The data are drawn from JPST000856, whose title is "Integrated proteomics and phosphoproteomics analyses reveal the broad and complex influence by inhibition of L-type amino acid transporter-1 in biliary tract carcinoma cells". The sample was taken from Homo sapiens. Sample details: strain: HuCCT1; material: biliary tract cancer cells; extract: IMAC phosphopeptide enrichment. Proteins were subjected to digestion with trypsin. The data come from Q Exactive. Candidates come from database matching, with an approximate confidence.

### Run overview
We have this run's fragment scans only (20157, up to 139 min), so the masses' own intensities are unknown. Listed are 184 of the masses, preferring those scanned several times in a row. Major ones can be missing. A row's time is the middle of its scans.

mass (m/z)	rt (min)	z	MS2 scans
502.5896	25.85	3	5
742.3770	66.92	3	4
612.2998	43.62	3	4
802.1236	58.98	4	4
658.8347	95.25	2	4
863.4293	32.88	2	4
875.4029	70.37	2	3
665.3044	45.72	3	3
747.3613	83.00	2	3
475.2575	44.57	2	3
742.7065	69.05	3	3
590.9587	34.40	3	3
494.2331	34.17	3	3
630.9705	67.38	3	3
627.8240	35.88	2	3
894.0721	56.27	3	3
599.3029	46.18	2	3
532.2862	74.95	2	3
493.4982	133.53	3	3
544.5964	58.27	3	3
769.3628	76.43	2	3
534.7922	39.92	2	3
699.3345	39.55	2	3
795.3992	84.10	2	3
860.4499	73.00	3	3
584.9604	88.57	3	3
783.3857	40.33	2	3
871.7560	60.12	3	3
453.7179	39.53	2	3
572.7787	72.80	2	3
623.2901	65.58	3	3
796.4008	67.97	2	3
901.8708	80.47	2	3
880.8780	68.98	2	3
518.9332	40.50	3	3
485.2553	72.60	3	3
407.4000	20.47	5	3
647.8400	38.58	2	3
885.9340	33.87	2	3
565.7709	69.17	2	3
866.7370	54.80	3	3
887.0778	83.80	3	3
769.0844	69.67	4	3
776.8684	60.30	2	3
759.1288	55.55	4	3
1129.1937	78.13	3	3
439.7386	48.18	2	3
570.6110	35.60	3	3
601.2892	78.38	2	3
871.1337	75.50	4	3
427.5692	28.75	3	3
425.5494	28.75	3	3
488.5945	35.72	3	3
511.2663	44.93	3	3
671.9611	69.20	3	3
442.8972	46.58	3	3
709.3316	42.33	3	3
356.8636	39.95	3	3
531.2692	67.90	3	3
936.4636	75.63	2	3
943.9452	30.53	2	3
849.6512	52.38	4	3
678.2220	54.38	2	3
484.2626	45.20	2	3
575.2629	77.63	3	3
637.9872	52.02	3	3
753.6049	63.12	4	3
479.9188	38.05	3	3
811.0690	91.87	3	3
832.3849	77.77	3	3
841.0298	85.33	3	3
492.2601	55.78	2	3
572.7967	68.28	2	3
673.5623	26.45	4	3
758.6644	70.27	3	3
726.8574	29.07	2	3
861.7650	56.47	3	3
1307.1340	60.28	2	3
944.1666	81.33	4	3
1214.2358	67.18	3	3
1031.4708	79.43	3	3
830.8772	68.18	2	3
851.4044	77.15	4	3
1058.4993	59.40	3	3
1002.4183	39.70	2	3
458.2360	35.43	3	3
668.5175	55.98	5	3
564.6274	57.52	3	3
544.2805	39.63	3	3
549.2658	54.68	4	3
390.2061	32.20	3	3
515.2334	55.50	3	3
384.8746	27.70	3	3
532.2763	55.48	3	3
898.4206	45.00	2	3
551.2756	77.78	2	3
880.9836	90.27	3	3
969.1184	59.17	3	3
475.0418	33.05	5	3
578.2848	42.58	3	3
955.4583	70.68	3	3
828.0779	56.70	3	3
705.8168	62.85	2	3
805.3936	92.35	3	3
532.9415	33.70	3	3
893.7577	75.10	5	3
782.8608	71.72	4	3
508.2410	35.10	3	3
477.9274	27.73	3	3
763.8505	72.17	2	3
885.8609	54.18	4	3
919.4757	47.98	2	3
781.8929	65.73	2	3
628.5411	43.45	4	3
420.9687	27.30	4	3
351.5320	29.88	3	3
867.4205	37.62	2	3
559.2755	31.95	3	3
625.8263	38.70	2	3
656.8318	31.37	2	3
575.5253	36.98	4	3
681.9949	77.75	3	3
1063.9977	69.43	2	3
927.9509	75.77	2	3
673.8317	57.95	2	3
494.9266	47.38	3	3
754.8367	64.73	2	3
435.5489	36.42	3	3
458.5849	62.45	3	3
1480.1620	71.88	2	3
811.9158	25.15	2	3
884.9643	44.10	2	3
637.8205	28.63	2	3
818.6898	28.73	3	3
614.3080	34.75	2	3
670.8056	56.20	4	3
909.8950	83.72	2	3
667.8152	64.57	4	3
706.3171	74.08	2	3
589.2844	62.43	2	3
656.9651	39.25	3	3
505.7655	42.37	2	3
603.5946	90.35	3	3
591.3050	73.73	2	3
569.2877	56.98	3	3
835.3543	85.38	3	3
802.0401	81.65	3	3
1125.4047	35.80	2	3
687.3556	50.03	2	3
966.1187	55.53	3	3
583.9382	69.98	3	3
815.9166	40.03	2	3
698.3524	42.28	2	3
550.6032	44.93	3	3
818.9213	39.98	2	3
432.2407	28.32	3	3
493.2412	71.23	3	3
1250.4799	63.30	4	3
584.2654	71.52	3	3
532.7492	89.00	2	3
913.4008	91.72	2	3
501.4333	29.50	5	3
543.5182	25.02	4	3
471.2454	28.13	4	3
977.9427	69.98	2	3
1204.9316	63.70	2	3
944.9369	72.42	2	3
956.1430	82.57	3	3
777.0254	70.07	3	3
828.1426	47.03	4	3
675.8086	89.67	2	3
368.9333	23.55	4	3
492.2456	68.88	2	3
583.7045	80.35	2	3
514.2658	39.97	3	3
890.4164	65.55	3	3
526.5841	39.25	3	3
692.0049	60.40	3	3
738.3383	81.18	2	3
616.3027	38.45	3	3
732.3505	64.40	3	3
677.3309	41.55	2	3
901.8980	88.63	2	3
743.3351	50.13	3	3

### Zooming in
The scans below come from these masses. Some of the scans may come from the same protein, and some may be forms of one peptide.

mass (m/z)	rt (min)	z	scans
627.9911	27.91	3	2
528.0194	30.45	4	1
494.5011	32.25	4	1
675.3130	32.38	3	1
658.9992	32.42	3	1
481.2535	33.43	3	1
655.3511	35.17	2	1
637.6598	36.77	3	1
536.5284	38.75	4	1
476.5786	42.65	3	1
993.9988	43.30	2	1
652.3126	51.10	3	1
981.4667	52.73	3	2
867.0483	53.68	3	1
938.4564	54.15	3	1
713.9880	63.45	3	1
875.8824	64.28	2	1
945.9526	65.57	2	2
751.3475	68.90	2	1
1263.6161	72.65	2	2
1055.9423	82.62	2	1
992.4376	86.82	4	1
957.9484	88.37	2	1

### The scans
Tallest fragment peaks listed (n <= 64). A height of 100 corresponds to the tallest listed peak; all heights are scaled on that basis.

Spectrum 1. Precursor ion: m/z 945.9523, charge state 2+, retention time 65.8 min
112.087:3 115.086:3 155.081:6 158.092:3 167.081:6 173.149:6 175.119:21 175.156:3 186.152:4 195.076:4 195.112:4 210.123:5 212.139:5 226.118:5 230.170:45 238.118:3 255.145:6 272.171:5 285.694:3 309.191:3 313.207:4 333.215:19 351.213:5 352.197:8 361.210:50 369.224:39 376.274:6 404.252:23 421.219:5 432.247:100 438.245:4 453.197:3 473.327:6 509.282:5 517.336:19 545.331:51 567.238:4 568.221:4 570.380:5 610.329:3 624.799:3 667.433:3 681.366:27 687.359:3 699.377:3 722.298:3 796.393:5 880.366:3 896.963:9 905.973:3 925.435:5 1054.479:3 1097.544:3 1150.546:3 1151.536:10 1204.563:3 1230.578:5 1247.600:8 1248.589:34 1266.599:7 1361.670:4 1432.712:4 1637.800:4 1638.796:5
Peak identities:
* 175.119 = y1
* 272.171 = y2
* 369.224 = y3
* 361.210 = b1
* 432.247 = b2
* 545.331 = b3
* 158.092 = y1-NH3
* 255.145 = y2-NH3
* 351.213 = y3-H2O
* 352.197 = y3-NH3
* 438.245 = y4-H2O
* 509.282 = y5-H2O
* 610.329 = y6-H3PO4
* 681.366 = y7-H3PO4
* 796.393 = y8-H3PO4
* 925.435 = y9-H3PO4
* 567.238 = y10-H2O++
* 1150.546 = y11-H3PO4
* 1247.600 = y12-H3PO4
* 333.215 = a1
* 404.252 = a2
* 517.336 = a3
* 195.112 = internal-PP
* 226.118 = internal-PQ
* 112.087 = immonium R-NH3
* 230.170 = intact tag
Matches: {"(+229.16)-MALPPQEDAT(+79.97)ASPPR selected as M+1": "90%"}
From: Serine/arginine repetitive matrix protein 2 (SRRM2, Q9UQ35)

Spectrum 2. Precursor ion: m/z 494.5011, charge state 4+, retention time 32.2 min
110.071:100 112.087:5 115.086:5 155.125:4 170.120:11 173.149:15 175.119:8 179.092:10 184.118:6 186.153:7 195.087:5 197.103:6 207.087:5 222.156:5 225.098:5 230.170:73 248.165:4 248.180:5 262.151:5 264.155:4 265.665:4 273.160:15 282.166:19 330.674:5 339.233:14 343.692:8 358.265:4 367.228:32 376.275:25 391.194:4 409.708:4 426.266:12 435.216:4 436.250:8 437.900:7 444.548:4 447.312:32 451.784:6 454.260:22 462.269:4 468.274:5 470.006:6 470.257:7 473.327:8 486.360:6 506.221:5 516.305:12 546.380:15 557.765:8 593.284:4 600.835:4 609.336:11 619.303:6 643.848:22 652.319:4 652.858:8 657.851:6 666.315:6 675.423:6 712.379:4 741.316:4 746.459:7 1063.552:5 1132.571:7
Peak identities:
* 376.275 = y1
* 447.312 = y2
* 546.380 = y3
* 675.423 = y4
* 746.459 = y5
* 451.784 = y6++
* 516.305 = y7++
* 609.336 = y9++
* 367.228 = b1
* 184.118 = b1++
* 454.260 = b2
* 358.265 = y1-H2O
* 643.848 = y10-H3PO4++
* 712.379 = y11-H3PO4++
* 436.250 = b2-H2O
* 330.674 = b4-H3PO4++
* 666.315 = b10-H3PO4++
* 339.233 = a1
* 426.266 = a2
* 470.006 = precursor-H3PO4++++
* 197.103 = internal-SH-CO
* 207.087 = internal-SH-H2O
* 225.098 = internal-SH
* 110.071 = immonium H
* 112.087 = immonium R-NH3
* 230.170 = intact tag
* 470.257 = precursor-H3PO4++++ iso1
Matches: {"(+229.16)-HSHS(+79.97)GEERAEVAK(+229.16)": "98%"}
From: Cyclin-dependent kinase 13 (CDK13, Q14004)

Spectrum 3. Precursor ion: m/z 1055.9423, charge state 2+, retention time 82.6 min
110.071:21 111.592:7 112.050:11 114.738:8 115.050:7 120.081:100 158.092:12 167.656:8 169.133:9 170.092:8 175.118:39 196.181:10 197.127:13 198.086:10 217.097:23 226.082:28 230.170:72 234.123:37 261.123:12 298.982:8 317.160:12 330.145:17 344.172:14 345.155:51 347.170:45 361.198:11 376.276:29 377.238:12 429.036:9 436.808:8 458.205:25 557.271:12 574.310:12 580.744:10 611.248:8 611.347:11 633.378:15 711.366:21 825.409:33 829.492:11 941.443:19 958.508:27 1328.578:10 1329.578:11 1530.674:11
Peak identities:
* 175.118 = y1
* 361.198 = y2
* 574.310 = y4
* 711.366 = y5
* 825.409 = y6
* 1328.578 = y10
* 261.123 = b2
* 158.092 = y1-NH3
* 344.172 = y2-NH3
* 330.145 = b3-H3PO4
* 458.205 = b4-H3PO4
* 557.271 = b5-H3PO4
* 110.071 = immonium H
* 120.081 = immonium F
* 1329.578 = y10 iso1
Matches: {"(+42.01)-AFS(+79.97)QVQC(+57.02)LDDNHVNWR": "99%"}
From: Protein FAM83G (FAM83G, A6ND36)

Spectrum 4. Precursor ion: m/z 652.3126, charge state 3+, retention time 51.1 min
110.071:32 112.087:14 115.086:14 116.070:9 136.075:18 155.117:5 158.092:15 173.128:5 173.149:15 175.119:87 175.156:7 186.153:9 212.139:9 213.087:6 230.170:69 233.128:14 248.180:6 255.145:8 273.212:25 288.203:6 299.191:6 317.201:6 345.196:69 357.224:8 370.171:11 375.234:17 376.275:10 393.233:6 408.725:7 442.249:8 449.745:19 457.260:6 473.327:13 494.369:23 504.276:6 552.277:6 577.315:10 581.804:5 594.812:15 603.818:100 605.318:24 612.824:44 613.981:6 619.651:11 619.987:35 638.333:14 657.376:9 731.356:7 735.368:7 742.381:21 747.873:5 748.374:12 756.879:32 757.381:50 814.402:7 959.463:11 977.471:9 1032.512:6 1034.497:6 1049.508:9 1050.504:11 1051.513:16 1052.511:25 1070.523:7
Peak identities:
* 175.119 = y1
* 375.234 = y3
* 504.276 = y4
* 345.196 = b1
* 442.249 = b2
* 605.318 = b3
* 977.471 = b7
* 158.092 = y1-NH3
* 357.224 = y3-H2O
* 756.879 = y13-H3PO4++
* 731.356 = b5-H2O
* 959.463 = b7-H2O
* 317.201 = a1
* 577.315 = a3
* 619.651 = precursor-H3PO4+++
* 110.071 = immonium H
* 112.087 = immonium R-NH3
* 136.075 = immonium Y
* 230.170 = intact tag
* 757.381 = y13-H3PO4++ iso1
Matches: {"(+229.16)-DPYGSLDRHT(+79.97)Q(+0.98)TVR": "55%", "none of these": "45%"}
From: MARVEL domain-containing protein 2 (MARVELD2, Q8N4S9), if the peptide is right

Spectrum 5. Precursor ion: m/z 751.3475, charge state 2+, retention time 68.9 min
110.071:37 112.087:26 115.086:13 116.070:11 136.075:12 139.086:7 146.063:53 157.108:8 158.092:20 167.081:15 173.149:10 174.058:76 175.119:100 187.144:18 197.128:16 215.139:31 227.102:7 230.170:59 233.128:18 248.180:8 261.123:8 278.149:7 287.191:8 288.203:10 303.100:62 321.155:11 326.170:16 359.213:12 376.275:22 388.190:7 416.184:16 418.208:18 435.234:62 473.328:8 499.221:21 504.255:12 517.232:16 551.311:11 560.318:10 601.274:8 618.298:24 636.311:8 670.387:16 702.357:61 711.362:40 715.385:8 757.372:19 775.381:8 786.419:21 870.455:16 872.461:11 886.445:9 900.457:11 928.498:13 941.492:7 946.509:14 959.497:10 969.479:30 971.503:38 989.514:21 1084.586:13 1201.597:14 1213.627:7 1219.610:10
Peak identities:
* 175.119 = y1
* 435.234 = y3
* 174.058 = b1
* 303.100 = b2
* 416.184 = b3
* 517.232 = b4
* 786.419 = b6
* 900.457 = b7
* 157.108 = y1-H2O
* 158.092 = y1-NH3
* 321.155 = y2-NH3
* 418.208 = y3-NH3
* 504.255 = y4-H3PO4
* 618.298 = y5-H3PO4
* 551.311 = y9-H3PO4++
* 499.221 = b4-H2O
* 969.479 = b8-H3PO4
* 146.063 = a1
* 388.190 = a3
* 872.461 = a7
* 702.357 = precursor-H3PO4++
* 187.144 = internal-IT-CO
* 197.128 = internal-IT-H2O
* 215.139 = internal-IT
* 233.128 = internal-PY-CO
* 261.123 = internal-PY
* 112.087 = immonium R-NH3
* 136.075 = immonium Y
Matches: {"(+42.01)-MEITIRNS(+79.97)PYR": "99%"}
From: Cyclin-dependent kinase 11A (CDK11A, Q9UQ88) (or a close relative)

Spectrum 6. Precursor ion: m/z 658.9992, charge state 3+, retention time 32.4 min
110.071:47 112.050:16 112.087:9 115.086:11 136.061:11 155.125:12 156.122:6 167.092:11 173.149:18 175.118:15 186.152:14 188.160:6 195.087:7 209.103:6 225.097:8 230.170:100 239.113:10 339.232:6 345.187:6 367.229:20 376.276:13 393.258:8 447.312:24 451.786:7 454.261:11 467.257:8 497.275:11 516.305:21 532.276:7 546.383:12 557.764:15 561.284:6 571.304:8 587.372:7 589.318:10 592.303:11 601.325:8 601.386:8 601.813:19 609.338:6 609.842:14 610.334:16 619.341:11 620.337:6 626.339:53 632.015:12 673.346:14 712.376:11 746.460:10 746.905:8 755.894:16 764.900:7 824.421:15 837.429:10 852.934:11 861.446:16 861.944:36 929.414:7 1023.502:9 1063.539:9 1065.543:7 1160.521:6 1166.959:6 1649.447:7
Same neutral mass as scan 2, in a different charge state and at about the same time. Shared peaks include that scan's b2, y1, y2, y3, y5, y6++, y7++ and y9++.
Peak identities:
* 376.276 = y1
* 447.312 = y2
* 546.383 = y3
* 746.460 = y5
* 451.786 = y6++
* 516.305 = y7++
* 609.338 = y9++
* 367.229 = b1
* 454.261 = b2
* 712.376 = y11-H3PO4++
* 755.894 = y12-H3PO4++
* 339.232 = a1
* 626.339 = precursor-H3PO4+++
* 110.071 = immonium H
* 112.087 = immonium R-NH3
* 230.170 = intact tag
Matches: {"(+229.16)-HSHS(+79.97)GEERAEVAK(+229.16)": "98%"}
From: Cyclin-dependent kinase 13 (CDK13, Q14004)

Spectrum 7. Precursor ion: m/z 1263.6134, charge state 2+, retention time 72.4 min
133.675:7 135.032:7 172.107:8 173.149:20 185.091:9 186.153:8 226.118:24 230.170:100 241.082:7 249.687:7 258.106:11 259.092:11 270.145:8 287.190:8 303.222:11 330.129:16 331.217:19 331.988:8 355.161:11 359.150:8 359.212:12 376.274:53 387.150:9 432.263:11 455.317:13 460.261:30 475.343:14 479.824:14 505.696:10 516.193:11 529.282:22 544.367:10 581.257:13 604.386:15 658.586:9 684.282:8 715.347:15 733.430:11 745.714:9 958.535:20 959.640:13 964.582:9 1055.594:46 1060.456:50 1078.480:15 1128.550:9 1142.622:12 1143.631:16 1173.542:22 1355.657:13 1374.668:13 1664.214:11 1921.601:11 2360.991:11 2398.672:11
Peak identities:
* 376.274 = y1
* 475.343 = y2
* 604.386 = y3
* 733.430 = y4
* 958.535 = y6
* 1055.594 = y7
* 1142.622 = y8
* 331.217 = b1
* 460.261 = b2
* 684.282 = b4
* 529.282 = b3-H3PO4
* 715.347 = b5-H3PO4
* 1060.456 = b8-H3PO4
* 1173.542 = b9-H3PO4
* 303.222 = a1
* 432.263 = a2
* 185.091 = internal-SP
* 226.118 = internal-PQ
* 241.082 = internal-EE-H2O
* 258.106 = internal-QE
* 259.092 = internal-EE
* 355.161 = internal-PQE
* 387.150 = internal-QEE
* 581.257 = internal-PPQEE
* 230.170 = intact tag
* 1143.631 = y8 iso1
Matches: {"(+229.16)-TES(+79.97)GEETDLISPPQEEVK(+229.16)": "99%"}
From: Trans-Golgi network integral membrane protein 2 (TGOLN2, O43493)

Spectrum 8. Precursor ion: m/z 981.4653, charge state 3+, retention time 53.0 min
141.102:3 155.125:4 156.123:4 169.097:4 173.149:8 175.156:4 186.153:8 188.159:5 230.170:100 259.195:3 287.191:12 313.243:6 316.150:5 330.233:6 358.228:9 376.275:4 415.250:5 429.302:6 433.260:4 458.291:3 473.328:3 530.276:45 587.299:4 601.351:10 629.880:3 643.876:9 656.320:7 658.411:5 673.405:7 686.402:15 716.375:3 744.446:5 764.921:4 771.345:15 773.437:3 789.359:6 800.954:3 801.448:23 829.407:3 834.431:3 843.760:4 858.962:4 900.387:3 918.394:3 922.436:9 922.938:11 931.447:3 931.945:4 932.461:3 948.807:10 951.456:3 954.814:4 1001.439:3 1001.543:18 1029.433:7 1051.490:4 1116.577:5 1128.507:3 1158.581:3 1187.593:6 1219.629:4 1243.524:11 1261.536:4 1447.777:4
Peak identities:
* 316.150 = y3
* 673.405 = y4
* 744.446 = y5
* 1001.543 = y8
* 1116.577 = y9
* 801.448 = y12++
* 858.962 = y13++
* 287.191 = b1
* 358.228 = b2
* 415.250 = b3
* 530.276 = b4
* 587.299 = b5
* 656.320 = b6-H3PO4
* 771.345 = b7-H3PO4
* 900.387 = b8-H3PO4
* 1029.433 = b9-H3PO4
* 1128.507 = b10-H3PO4
* 1243.524 = b11-H3PO4
* 829.407 = b13-H3PO4++
* 922.436 = b15-H3PO4++
* 259.195 = a1
* 330.233 = a2
* 948.807 = precursor-H3PO4+++
* 141.102 = internal-PA-CO
* 169.097 = internal-PA
* 429.302 = internal-K(+229.16)A
* 601.351 = internal-DGK(+229.16)A
* 230.170 = intact tag
* 922.938 = b15-H3PO4++ iso1
Matches: {"(+229.16)-GAGDGS(+79.97)DEEVDGK(+229.16)ADGAEAK(+229.16)PAE": "99%"}
From: Myosin-9 (MYH9, P35579)

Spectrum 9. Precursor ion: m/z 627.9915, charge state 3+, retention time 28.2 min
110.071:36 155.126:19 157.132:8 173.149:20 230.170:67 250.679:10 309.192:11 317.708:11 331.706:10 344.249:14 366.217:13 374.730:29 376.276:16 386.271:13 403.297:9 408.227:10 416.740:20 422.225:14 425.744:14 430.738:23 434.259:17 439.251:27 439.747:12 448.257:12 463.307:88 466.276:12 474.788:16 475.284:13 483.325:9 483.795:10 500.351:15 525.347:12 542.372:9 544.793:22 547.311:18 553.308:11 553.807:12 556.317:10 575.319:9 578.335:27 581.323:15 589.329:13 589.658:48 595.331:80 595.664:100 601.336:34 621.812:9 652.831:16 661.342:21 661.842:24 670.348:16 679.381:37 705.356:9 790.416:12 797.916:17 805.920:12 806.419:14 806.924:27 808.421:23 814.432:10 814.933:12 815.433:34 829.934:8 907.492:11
Peak identities:
* 376.276 = y1
* 463.307 = y2
* 578.335 = y3
* 679.381 = y4
* 808.421 = y5
* 907.492 = y6
* 386.271 = b1
* 542.372 = b2
* 790.416 = y5-H2O
* 621.812 = y9-H3PO4++
* 525.347 = b2-NH3
* 331.706 = b3-NH3++
* 374.730 = b4-H3PO4++
* 439.251 = b5-H3PO4++
* 553.308 = b7-H3PO4++
* 661.342 = b9-H3PO4++
* 595.331 = precursor-H3PO4+++
* 110.071 = immonium H
* 230.170 = intact tag
* 553.807 = b7-H3PO4++ iso1
* 595.664 = precursor-H3PO4+++ iso1
* 661.842 = b9-H3PO4++ iso1
Matches: {"(+229.16)-RRHS(+79.97)EVETDSK(+229.16)": "99%"}
From: Cell growth-regulating nucleolar protein (LYAR, Q9NX58)

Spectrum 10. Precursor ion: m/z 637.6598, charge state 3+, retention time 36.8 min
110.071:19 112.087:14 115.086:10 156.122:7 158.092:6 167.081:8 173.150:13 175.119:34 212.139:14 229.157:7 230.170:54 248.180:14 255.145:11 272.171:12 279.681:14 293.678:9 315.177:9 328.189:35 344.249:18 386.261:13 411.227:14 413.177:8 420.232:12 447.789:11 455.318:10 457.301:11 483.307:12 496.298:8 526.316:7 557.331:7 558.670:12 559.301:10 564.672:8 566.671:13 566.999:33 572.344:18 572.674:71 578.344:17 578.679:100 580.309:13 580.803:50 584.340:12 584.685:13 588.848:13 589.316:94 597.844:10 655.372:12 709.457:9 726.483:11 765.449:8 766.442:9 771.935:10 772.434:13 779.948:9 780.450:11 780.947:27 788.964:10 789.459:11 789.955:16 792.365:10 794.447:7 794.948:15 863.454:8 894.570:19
Peak identities:
* 175.119 = y1
* 457.301 = b2
* 229.157 = b2++
* 293.678 = b3++
* 158.092 = y1-NH3
* 655.372 = b4-H3PO4
* 328.189 = b4-H3PO4++
* 112.087 = immonium R-NH3
* 230.170 = intact tag
Matches: {"(+229.16)-ARES(+79.97)ENTIAAREVR": "80%", "(+229.16)-ARESENT(+79.97)IAAREVR": "10%"}
From: Coiled-coil domain-containing protein 180 (CCDC180, Q9P1Z9)

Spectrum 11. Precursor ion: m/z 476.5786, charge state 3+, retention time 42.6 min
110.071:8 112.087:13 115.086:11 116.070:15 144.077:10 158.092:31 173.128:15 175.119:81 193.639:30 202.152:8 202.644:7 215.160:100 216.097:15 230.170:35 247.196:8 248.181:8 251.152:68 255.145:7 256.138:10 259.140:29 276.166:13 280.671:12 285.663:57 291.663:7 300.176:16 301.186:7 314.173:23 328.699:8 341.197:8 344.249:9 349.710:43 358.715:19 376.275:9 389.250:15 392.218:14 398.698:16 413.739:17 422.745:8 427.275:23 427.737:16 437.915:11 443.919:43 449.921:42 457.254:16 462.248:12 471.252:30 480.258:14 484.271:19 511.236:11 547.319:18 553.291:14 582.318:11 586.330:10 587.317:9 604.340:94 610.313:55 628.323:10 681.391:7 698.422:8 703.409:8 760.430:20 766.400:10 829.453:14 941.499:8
Peak identities:
* 175.119 = y1
* 276.166 = y2
* 389.250 = y3
* 547.319 = y5
* 604.340 = y6
* 703.409 = y7
* 760.430 = y8
* 193.639 = b1++
* 251.152 = b2++
* 158.092 = y1-NH3
* 259.140 = y2-NH3
* 586.330 = y6-H2O
* 587.317 = y6-NH3
* 829.453 = y9-H3PO4
* 484.271 = b2-NH3
* 285.663 = b3-H3PO4++
* 314.173 = b4-H3PO4++
* 392.218 = b6-H3PO4++
* 427.737 = b7-H3PO4++
* 941.499 = b8-H3PO4
* 471.252 = b8-H3PO4++
* 511.236 = b8-H2O++
* 443.919 = precursor-H3PO4+++
* 216.097 = internal-GAS
* 112.087 = immonium R-NH3
* 230.170 = intact tag
Matches: {"(+229.16)-RDS(+79.97)GVGASLTR": "99%"}
From: Rho GTPase-activating protein 7 (DLC1, Q96QB1) (or a close relative)

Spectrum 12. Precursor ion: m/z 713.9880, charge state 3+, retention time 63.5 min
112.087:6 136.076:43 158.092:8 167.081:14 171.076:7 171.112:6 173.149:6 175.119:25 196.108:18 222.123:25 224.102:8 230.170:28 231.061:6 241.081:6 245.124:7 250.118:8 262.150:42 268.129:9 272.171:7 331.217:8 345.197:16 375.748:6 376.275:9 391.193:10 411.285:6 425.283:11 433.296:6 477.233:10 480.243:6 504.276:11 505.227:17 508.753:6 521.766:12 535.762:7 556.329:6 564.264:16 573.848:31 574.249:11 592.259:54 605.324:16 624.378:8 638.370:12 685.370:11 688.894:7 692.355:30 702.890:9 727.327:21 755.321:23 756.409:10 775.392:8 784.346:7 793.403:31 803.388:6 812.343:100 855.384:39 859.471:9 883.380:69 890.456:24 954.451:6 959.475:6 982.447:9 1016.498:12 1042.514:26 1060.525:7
Peak identities:
* 175.119 = y1
* 262.150 = y2
* 391.193 = y3
* 504.276 = y4
* 605.324 = y5
* 692.355 = y6
* 793.403 = y7
* 890.456 = y8
* 345.197 = b1
* 505.227 = b2
* 592.259 = b3
* 755.321 = b4
* 812.343 = b5
* 883.380 = b6
* 982.447 = b7
* 158.092 = y1-NH3
* 245.124 = y2-NH3
* 775.392 = y7-H2O
* 959.475 = y9-H3PO4
* 480.243 = y9-H3PO4++
* 1060.525 = y10-H3PO4
* 574.249 = b3-H2O
* 477.233 = a2
* 564.264 = a3
* 727.327 = a4
* 784.346 = a5
* 855.384 = a6
* 954.451 = a7
* 171.112 = internal-AV
* 112.087 = immonium R-NH3
* 136.076 = immonium Y
* 230.170 = intact tag
Matches: {"(+229.16)-DC(+57.02)SYGAVTS(+79.97)PTSTLESR": "98%"}
From: Protein TANC2 (TANC2, Q9HCD6)

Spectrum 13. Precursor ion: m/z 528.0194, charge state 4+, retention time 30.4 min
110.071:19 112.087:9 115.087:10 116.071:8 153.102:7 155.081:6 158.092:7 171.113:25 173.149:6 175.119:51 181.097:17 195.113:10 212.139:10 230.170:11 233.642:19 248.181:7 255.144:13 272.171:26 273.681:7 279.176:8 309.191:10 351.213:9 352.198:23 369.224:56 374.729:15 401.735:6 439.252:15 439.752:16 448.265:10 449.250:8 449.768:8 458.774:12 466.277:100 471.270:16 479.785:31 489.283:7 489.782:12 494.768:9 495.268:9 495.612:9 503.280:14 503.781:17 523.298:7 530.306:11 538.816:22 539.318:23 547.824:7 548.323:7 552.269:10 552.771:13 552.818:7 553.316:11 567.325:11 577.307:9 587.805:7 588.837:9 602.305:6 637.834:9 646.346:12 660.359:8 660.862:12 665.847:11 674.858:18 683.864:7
Peak identities:
* 175.119 = y1
* 272.171 = y2
* 369.224 = y3
* 466.277 = y4
* 233.642 = y4++
* 567.325 = y5
* 552.269 = b6++
* 158.092 = y1-NH3
* 255.144 = y2-NH3
* 351.213 = y3-H2O
* 352.198 = y3-NH3
* 448.265 = y4-H2O
* 449.250 = y4-NH3
* 494.768 = y10-H2O++
* 374.729 = b4-H3PO4++
* 439.252 = b5-H3PO4++
* 503.280 = b6-H3PO4++
* 552.818 = b7-H3PO4++
* 155.081 = internal-GP
* 171.113 = internal-VA
* 195.113 = internal-PP
* 110.071 = immonium H
* 112.087 = immonium R-NH3
* 230.170 = intact tag
* 439.752 = b5-H3PO4++ iso1
* 495.268 = y10-H2O++ iso1
* 503.781 = b6-H3PO4++ iso1
* 552.771 = b6++ iso1
Matches: {"(+229.16)-RRHS(+79.97)EQVAN(+0.98)GPTPPPR": "85%", "none of these": "15%"}
From: Protein FAM83G (FAM83G, A6ND36)

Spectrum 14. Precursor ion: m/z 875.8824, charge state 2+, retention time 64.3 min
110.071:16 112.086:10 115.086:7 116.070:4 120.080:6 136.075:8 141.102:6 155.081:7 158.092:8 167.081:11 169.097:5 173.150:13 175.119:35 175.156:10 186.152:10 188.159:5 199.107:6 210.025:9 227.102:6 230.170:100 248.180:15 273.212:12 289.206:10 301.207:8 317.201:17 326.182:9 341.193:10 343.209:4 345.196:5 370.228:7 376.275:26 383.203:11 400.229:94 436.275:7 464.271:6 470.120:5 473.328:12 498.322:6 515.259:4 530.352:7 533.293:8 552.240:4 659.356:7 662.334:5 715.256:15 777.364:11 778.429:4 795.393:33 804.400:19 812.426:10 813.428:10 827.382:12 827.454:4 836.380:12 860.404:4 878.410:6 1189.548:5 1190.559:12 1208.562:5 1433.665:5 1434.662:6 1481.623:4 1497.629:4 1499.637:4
Peak identities:
* 175.119 = y1
* 343.209 = y3
* 400.229 = y4
* 515.259 = y5
* 317.201 = b1
* 464.271 = b2
* 158.092 = y1-NH3
* 326.182 = y3-NH3
* 383.203 = y4-NH3
* 812.426 = y8-CH4SO
* 552.240 = y10-NH3++
* 533.293 = b3-H3PO4
* 662.334 = b4-H3PO4
* 777.364 = b5-H3PO4
* 878.410 = b6-H3PO4
* 289.206 = a1
* 436.275 = a2
* 112.086 = immonium R-NH3
* 120.080 = immonium F
* 230.170 = intact tag
* 813.428 = y8-CH4SO iso1
Matches: {"(+229.16)-SFS(+79.97)EDTLM(+15.99)DGPAR": "95%"}
From: SH2 domain-containing protein 3A (SH2D3A, Q9BRG2)

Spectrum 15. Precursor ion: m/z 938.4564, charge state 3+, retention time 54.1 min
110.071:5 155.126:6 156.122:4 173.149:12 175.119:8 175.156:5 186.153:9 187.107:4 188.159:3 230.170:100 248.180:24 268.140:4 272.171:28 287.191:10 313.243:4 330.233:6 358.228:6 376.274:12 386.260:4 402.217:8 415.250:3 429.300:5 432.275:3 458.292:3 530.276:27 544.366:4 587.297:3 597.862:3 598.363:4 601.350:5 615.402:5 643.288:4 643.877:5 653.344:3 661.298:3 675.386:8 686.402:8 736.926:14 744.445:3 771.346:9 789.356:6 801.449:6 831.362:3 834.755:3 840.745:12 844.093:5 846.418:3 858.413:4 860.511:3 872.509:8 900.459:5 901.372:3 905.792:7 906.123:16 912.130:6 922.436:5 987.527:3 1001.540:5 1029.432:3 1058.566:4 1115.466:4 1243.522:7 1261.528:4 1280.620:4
Compared with scan 8, the neutral mass is about 129.03 Da lighter. Shared peaks include that scan's b1, b2, b3, b4 and b5. Shifted by that mass, divided by the ion's charge: that scan's y4 to 544.366 (y3 here), y8 to 872.509 (y7 here), y9 to 987.527 (y8 here), y12++ to 736.926 (y11++ here).
Peak identities:
* 187.107 = y2
* 544.366 = y3
* 615.402 = y4
* 744.445 = y5
* 872.509 = y7
* 987.527 = y8
* 1058.566 = y9
* 736.926 = y11++
* 287.191 = b1
* 358.228 = b2
* 415.250 = b3
* 530.276 = b4
* 587.297 = b5
* 771.346 = b7-H3PO4
* 1029.432 = b9-H3PO4
* 1243.522 = b11-H3PO4
* 922.436 = b15-H3PO4++
* 330.233 = a2
* 905.792 = precursor-H3PO4+++
* 601.350 = internal-DGK(+229.16)A
* 230.170 = intact tag
* 906.123 = precursor-H3PO4+++ iso1
Matches: {"(+229.16)-GAGDGS(+79.97)DEEVDGK(+229.16)ADGAEAK(+229.16)PA": "99%"}
From: Myosin-9 (MYH9, P35579)

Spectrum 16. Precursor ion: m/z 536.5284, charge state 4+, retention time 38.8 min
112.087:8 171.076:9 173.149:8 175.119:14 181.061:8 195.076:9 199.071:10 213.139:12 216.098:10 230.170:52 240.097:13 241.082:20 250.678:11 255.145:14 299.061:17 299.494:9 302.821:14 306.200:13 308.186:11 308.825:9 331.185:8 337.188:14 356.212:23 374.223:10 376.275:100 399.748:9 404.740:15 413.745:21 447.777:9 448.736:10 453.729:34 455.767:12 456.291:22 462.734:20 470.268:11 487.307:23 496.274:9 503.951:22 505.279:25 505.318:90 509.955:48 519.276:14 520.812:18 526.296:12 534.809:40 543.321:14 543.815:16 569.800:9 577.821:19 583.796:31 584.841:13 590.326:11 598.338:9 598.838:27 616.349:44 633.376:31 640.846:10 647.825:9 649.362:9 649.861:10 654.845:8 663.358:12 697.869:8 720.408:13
Peak identities:
* 376.275 = y1
* 505.318 = y2
* 633.376 = y3
* 720.408 = y4
* 462.734 = b5++
* 308.825 = b5+++
* 519.276 = b6++
* 583.796 = b7++
* 647.825 = b8++
* 487.307 = y2-H2O
* 616.349 = y3-NH3
* 308.186 = y3-H2O++
* 306.200 = b3-H3PO4++
* 413.745 = b5-H3PO4++
* 453.729 = b5-H2O++
* 534.809 = b7-H3PO4++
* 598.838 = b8-H3PO4++
* 663.358 = b9-H3PO4++
* 216.098 = internal-QS
* 112.087 = immonium R-NH3
* 230.170 = intact tag
Matches: {"(+229.16)-RRS(+79.97)QSIEQESQEK(+229.16)": "85%", "(+229.16)-RRSQS(+79.97)IEQESQEK(+229.16)": "15%"}
From: Pre-mRNA-splicing factor 38B (PRPF38B, Q5VTL8)

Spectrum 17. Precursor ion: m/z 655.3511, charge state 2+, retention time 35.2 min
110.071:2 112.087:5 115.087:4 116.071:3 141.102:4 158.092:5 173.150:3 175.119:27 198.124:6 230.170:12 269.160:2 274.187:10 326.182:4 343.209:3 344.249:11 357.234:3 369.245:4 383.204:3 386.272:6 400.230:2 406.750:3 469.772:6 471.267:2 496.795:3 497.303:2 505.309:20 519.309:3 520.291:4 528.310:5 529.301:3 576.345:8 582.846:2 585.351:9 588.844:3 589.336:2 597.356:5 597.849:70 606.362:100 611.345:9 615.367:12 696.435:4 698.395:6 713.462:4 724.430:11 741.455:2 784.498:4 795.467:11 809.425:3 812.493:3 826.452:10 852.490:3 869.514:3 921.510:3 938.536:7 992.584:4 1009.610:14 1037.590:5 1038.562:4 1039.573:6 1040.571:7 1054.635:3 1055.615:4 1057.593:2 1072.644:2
Peak identities:
* 175.119 = y1
* 274.187 = y2
* 386.272 = b1
* 741.455 = b5
* 812.493 = b6
* 406.750 = b6++
* 869.514 = b7
* 158.092 = y1-NH3
* 343.209 = y3-H3PO4
* 400.230 = y4-H3PO4
* 471.267 = y5-H3PO4
* 698.395 = y8-H3PO4
* 826.452 = y9-H3PO4
* 497.303 = b2-NH3
* 611.345 = b4-NH3
* 724.430 = b5-NH3
* 795.467 = b6-NH3
* 852.490 = b7-NH3
* 938.536 = b8-H3PO4
* 469.772 = b8-H3PO4++
* 519.309 = b9-H3PO4++
* 713.462 = a5
* 784.498 = a6
* 606.362 = precursor-H3PO4++
* 112.087 = immonium R-NH3
* 230.170 = intact tag
Matches: {"(+229.16)-RQGGLAGS(+79.97)VR": "99%"}
From: Caveolae-associated protein 3 (CAVIN3, Q969G5)

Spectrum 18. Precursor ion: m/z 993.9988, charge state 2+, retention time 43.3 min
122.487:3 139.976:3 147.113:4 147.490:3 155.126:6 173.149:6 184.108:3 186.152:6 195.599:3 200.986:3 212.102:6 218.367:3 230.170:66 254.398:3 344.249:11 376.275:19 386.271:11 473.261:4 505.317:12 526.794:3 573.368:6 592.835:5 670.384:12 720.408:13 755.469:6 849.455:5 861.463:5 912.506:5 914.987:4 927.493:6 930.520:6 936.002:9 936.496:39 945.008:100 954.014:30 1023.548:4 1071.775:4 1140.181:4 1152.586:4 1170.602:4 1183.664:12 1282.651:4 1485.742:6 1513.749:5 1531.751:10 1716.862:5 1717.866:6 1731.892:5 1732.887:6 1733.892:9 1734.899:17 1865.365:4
Against scan 16, the neutral mass is about 156.10 Da lighter. The peaks in common include scan 16's y1, y2 and y4.
Peak identities:
* 376.275 = y1
* 505.317 = y2
* 720.408 = y4
* 849.455 = y5
* 386.271 = b1
* 670.384 = b4-H3PO4
* 912.506 = b6-H3PO4
* 1513.749 = b11-H3PO4
* 573.368 = a3
* 945.008 = precursor-H3PO4++
* 230.170 = intact tag
Matches: {"(+229.16)-RSQS(+79.97)IEQESQEK(+229.16)": "60%", "(+229.16)-RS(+79.97)QSIEQESQEK(+229.16)": "35%"}
From: Pre-mRNA-splicing factor 38B (PRPF38B, Q5VTL8)

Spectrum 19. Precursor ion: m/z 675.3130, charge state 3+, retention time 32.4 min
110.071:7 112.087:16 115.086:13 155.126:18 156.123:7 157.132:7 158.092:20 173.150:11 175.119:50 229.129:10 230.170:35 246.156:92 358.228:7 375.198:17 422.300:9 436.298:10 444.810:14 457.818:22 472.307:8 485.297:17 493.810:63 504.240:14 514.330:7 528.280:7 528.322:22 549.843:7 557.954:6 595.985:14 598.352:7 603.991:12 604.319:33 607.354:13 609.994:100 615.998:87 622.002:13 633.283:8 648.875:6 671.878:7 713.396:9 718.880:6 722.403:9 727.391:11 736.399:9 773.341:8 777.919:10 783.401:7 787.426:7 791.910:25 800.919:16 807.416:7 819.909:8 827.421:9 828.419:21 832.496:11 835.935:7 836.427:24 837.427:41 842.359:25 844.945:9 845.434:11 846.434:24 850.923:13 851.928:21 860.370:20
Peak identities:
* 175.119 = y1
* 246.156 = y2
* 375.198 = y3
* 504.240 = y4
* 633.283 = y5
* 358.228 = b1
* 514.330 = b2
* 436.298 = b3++
* 493.810 = b4++
* 158.092 = y1-NH3
* 229.129 = y2-NH3
* 773.341 = y7-H3PO4
* 485.297 = b4-NH3++
* 528.322 = b5-H3PO4++
* 604.319 = b6-NH3++
* 112.087 = immonium R-NH3
* 230.170 = intact tag
Matches: {"(+229.16)-QRK(+229.16)DS(+79.97)AS(+79.97)EEEAR": "99%"}
From: Cell growth-regulating nucleolar protein (LYAR, Q9NX58)

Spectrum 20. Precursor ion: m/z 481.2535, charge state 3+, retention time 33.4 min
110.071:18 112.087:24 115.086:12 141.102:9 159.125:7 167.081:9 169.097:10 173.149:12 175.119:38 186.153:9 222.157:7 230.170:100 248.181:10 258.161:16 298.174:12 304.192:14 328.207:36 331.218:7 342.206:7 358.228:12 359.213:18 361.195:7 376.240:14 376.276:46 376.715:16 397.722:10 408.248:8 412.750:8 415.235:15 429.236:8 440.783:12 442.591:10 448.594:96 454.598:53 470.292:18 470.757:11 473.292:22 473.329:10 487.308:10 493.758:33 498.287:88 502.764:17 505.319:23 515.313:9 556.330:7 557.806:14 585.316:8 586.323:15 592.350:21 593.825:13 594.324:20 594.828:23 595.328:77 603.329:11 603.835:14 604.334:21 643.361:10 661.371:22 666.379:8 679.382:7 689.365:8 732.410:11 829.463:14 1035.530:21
Peak identities:
* 376.276 = y1
* 505.319 = y2
* 592.350 = y3
* 359.213 = b1
* 515.313 = b2
* 258.161 = b2++
* 342.206 = b4++
* 487.308 = y2-H2O
* 661.371 = y4-H3PO4
* 732.410 = y5-H3PO4
* 829.463 = y6-H3PO4
* 415.235 = y6-H3PO4++
* 498.287 = b2-NH3
* 298.174 = b3-NH3++
* 666.379 = b4-NH3
* 376.715 = b5-H3PO4++
* 331.218 = a1
* 448.594 = precursor-H3PO4+++
* 141.102 = internal-PA-CO
* 169.097 = internal-PA
* 112.087 = immonium R-NH3
* 230.170 = intact tag
Matches: {"(+229.16)-ERPAS(+79.97)SEK(+229.16)": "98%"}
From: Death-inducer obliterator 1 (DIDO1, Q9BTC0)

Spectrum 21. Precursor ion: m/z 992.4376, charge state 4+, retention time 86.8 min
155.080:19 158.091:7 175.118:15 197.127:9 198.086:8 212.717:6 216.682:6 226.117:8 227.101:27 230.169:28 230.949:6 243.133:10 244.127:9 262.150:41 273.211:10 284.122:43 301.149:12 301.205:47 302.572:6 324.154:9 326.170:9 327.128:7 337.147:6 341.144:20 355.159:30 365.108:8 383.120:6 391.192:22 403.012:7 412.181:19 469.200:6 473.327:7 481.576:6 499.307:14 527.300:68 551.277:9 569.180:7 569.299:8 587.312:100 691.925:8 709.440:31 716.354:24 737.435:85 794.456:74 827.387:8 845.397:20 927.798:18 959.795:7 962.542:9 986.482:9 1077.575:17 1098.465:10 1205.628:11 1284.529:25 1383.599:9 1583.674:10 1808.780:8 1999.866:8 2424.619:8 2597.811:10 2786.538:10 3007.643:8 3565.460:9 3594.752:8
Peak identities:
* 175.118 = y1
* 262.150 = y2
* 391.192 = y3
* 587.312 = y5
* 716.354 = y6
* 845.397 = y7
* 301.205 = b1
* 527.300 = b3
* 737.435 = b5
* 794.456 = b6
* 962.542 = b8
* 1077.575 = b9
* 1205.628 = b10
* 158.091 = y1-NH3
* 569.299 = y5-H2O
* 827.387 = y7-H2O
* 273.211 = a1
* 499.307 = a3
* 709.440 = a5
* 155.080 = internal-GP
* 197.127 = internal-PV
* 226.117 = internal-GPA
* 227.101 = internal-PE
* 243.133 = internal-EL
* 284.122 = internal-PAD
* 324.154 = internal-PEP
* 326.170 = internal-EPV
* 337.147 = internal-PEQ-H2O
* 341.144 = internal-GPAD
* 355.159 = internal-PEQ
* 412.181 = internal-PADQ
* 551.277 = internal-PLGPAD
* 230.169 = intact tag
Matches: {"(+229.16)-APEPLGPADQSELGPEQLEAEVGES(+79.97)S(+79.97)DEEPVESR": "45%", "(+229.16)-APEPLGPADQS(+79.97)ELGPEQLEAEVGESS(+79.97)DEEPVESR": "25%", "(+229.16)-APEPLGPADQS(+79.97)ELGPEQLEAEVGES(+79.97)SDEEPVESR": "20%"}
From: Caveolae-associated protein 3 (CAVIN3, Q969G5)

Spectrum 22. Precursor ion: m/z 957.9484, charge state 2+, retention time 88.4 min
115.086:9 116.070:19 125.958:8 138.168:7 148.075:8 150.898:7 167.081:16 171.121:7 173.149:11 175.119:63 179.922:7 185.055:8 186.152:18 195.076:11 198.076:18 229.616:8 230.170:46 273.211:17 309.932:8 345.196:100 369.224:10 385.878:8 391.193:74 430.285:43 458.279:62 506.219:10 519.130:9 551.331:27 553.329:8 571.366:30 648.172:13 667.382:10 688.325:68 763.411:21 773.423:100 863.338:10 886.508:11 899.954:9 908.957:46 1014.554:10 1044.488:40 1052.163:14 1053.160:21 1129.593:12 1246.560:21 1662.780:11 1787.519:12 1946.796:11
Peak identities:
* 175.119 = y1
* 391.193 = y3
* 506.219 = y4
* 345.196 = b1
* 458.279 = b2
* 571.366 = b3
* 773.423 = b5
* 886.508 = b6
* 1129.593 = b8
* 688.325 = y6-H3PO4
* 1044.488 = y9-H3PO4
* 1246.560 = y11-H3PO4
* 430.285 = a2
* 908.957 = precursor-H3PO4++
* 230.170 = intact tag
Matches: {"(+229.16)-DLLSDLQDIS(+79.97)DSER": "99%"}
From: Cyclin-dependent kinase 11A (CDK11A, Q9UQ88) (or a close relative)

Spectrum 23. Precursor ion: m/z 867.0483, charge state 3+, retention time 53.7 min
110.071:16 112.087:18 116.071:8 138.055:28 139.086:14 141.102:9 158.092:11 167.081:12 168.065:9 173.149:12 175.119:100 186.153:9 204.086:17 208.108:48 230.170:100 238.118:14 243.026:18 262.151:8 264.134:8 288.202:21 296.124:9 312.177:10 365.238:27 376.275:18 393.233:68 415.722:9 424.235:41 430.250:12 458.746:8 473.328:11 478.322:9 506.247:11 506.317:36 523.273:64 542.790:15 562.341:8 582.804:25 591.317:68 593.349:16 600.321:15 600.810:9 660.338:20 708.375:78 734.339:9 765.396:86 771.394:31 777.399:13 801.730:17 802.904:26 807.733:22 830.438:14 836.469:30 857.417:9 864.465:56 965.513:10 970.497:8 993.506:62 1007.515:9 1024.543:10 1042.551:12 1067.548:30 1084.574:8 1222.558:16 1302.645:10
Peak identities:
* 175.119 = y1
* 312.177 = y2
* 523.273 = y4
* 424.235 = y7++
* 393.233 = b1
* 506.317 = b2
* 593.349 = b3
* 708.375 = b4
* 765.396 = b5
* 864.465 = b6
* 993.506 = b7
* 158.092 = y1-NH3
* 506.247 = y4-NH3
* 830.438 = y7-NH3
* 415.722 = y7-NH3++
* 458.746 = y8-H3PO4++
* 1084.574 = y10-H3PO4
* 542.790 = y10-H3PO4++
* 591.317 = y11-H3PO4++
* 1222.558 = b9-H3PO4
* 365.238 = a1
* 478.322 = a2
* 836.469 = a6
* 965.513 = a7
* 110.071 = immonium H
* 112.087 = immonium R-NH3
* 230.170 = intact tag
Matches: {"(+229.16)-YISDGVEC(+57.02)S(+79.97)PPAS(+79.97)PARPNHR": "99%"}
From: MARVEL domain-containing protein 2 (MARVELD2, Q8N4S9)

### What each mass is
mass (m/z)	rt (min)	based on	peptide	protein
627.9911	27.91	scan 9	(+229.16)-RRHS(+79.97)EVETDSK(+229.16)	LYAR
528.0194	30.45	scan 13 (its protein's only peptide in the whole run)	(+229.16)-RRHS(+79.97)EQVAN(+0.98)GPTPPPR	FAM83G (rests on one peptide)
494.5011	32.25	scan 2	(+229.16)-HSHS(+79.97)GEERAEVAK(+229.16)	CDK13
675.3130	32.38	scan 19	(+229.16)-QRK(+229.16)DS(+79.97)AS(+79.97)EEEAR	LYAR
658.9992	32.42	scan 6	(+229.16)-HSHS(+79.97)GEERAEVAK(+229.16)	CDK13
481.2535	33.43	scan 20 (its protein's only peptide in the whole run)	(+229.16)-ERPAS(+79.97)SEK(+229.16)	DIDO1 (rests on one peptide)
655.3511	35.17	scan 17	(+229.16)-RQGGLAGS(+79.97)VR	CAVIN3
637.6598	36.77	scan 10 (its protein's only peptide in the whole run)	(+229.16)-ARES(+79.97)ENTIAAREVR (site uncertain)	CCDC180 (rests on one peptide)
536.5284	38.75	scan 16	(+229.16)-RRS(+79.97)QSIEQESQEK(+229.16) (site uncertain)	PRPF38B
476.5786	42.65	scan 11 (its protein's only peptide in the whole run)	(+229.16)-RDS(+79.97)GVGASLTR	DLC1 (or a close relative) (rests on one peptide)
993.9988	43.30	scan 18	(+229.16)-RSQS(+79.97)IEQESQEK(+229.16) (site uncertain)	PRPF38B
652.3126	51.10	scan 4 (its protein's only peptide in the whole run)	(+229.16)-DPYGSLDRHT(+79.97)Q(+0.98)TVR (uncertain)	MARVELD2, if the peptide is right (rests on one peptide)
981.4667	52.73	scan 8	(+229.16)-GAGDGS(+79.97)DEEVDGK(+229.16)ADGAEAK(+229.16)PAE	MYH9
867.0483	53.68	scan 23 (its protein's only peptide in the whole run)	(+229.16)-YISDGVEC(+57.02)S(+79.97)PPAS(+79.97)PARPNHR	MARVELD2 (rests on one peptide)
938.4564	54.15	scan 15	(+229.16)-GAGDGS(+79.97)DEEVDGK(+229.16)ADGAEAK(+229.16)PA	MYH9
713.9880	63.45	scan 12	(+229.16)-DC(+57.02)SYGAVTS(+79.97)PTSTLESR	TANC2
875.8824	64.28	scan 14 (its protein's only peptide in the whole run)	(+229.16)-SFS(+79.97)EDTLM(+15.99)DGPAR	SH2D3A (rests on one peptide)
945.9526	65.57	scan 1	(+229.16)-MALPPQEDAT(+79.97)ASPPR selected as M+1	SRRM2
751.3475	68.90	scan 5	(+42.01)-MEITIRNS(+79.97)PYR	CDK11A (or a close relative)
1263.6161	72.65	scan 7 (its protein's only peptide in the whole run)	(+229.16)-TES(+79.97)GEETDLISPPQEEVK(+229.16)	TGOLN2 (rests on one peptide)
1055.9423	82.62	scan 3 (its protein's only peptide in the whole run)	(+42.01)-AFS(+79.97)QVQC(+57.02)LDDNHVNWR	FAM83G (rests on one peptide)
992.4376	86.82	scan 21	(+229.16)-APEPLGPADQSELGPEQLEAEVGES(+79.97)S(+79.97)DEEPVESR (site uncertain)	CAVIN3
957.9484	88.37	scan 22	(+229.16)-DLLSDLQDIS(+79.97)DSER	CDK11A (or a close relative)

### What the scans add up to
- Scans 3 and 13: 2 peptides of Protein FAM83G (FAM83G, A6ND36). These scans cover residues 2-17 and 631-646 of its 823 residues.
- Scans 5 and 22: 2 peptides of Cyclin-dependent kinase 11A (CDK11A, Q9UQ88). These scans cover residues 58-68 and 262-275 of its 783 residues. Each could also come from a close relative.
- Scans 8 and 15: 2 peptides of Myosin-9 (MYH9, P35579). These scans cover residues 1938-1960 of its 1960 residues.
- Scans 9 and 19: 2 peptides of Cell growth-regulating nucleolar protein (LYAR, Q9NX58). These scans cover residues 254-265 and 273-283 of its 379 residues.
- Scans 16 and 18: 2 peptides of Pre-mRNA-splicing factor 38B (PRPF38B, Q5VTL8). These scans cover residues 525-537 of its 546 residues.
- Scans 17 and 21: 2 peptides of Caveolae-associated protein 3 (CAVIN3, Q969G5). These scans cover residues 49-58 and 141-174 of its 261 residues.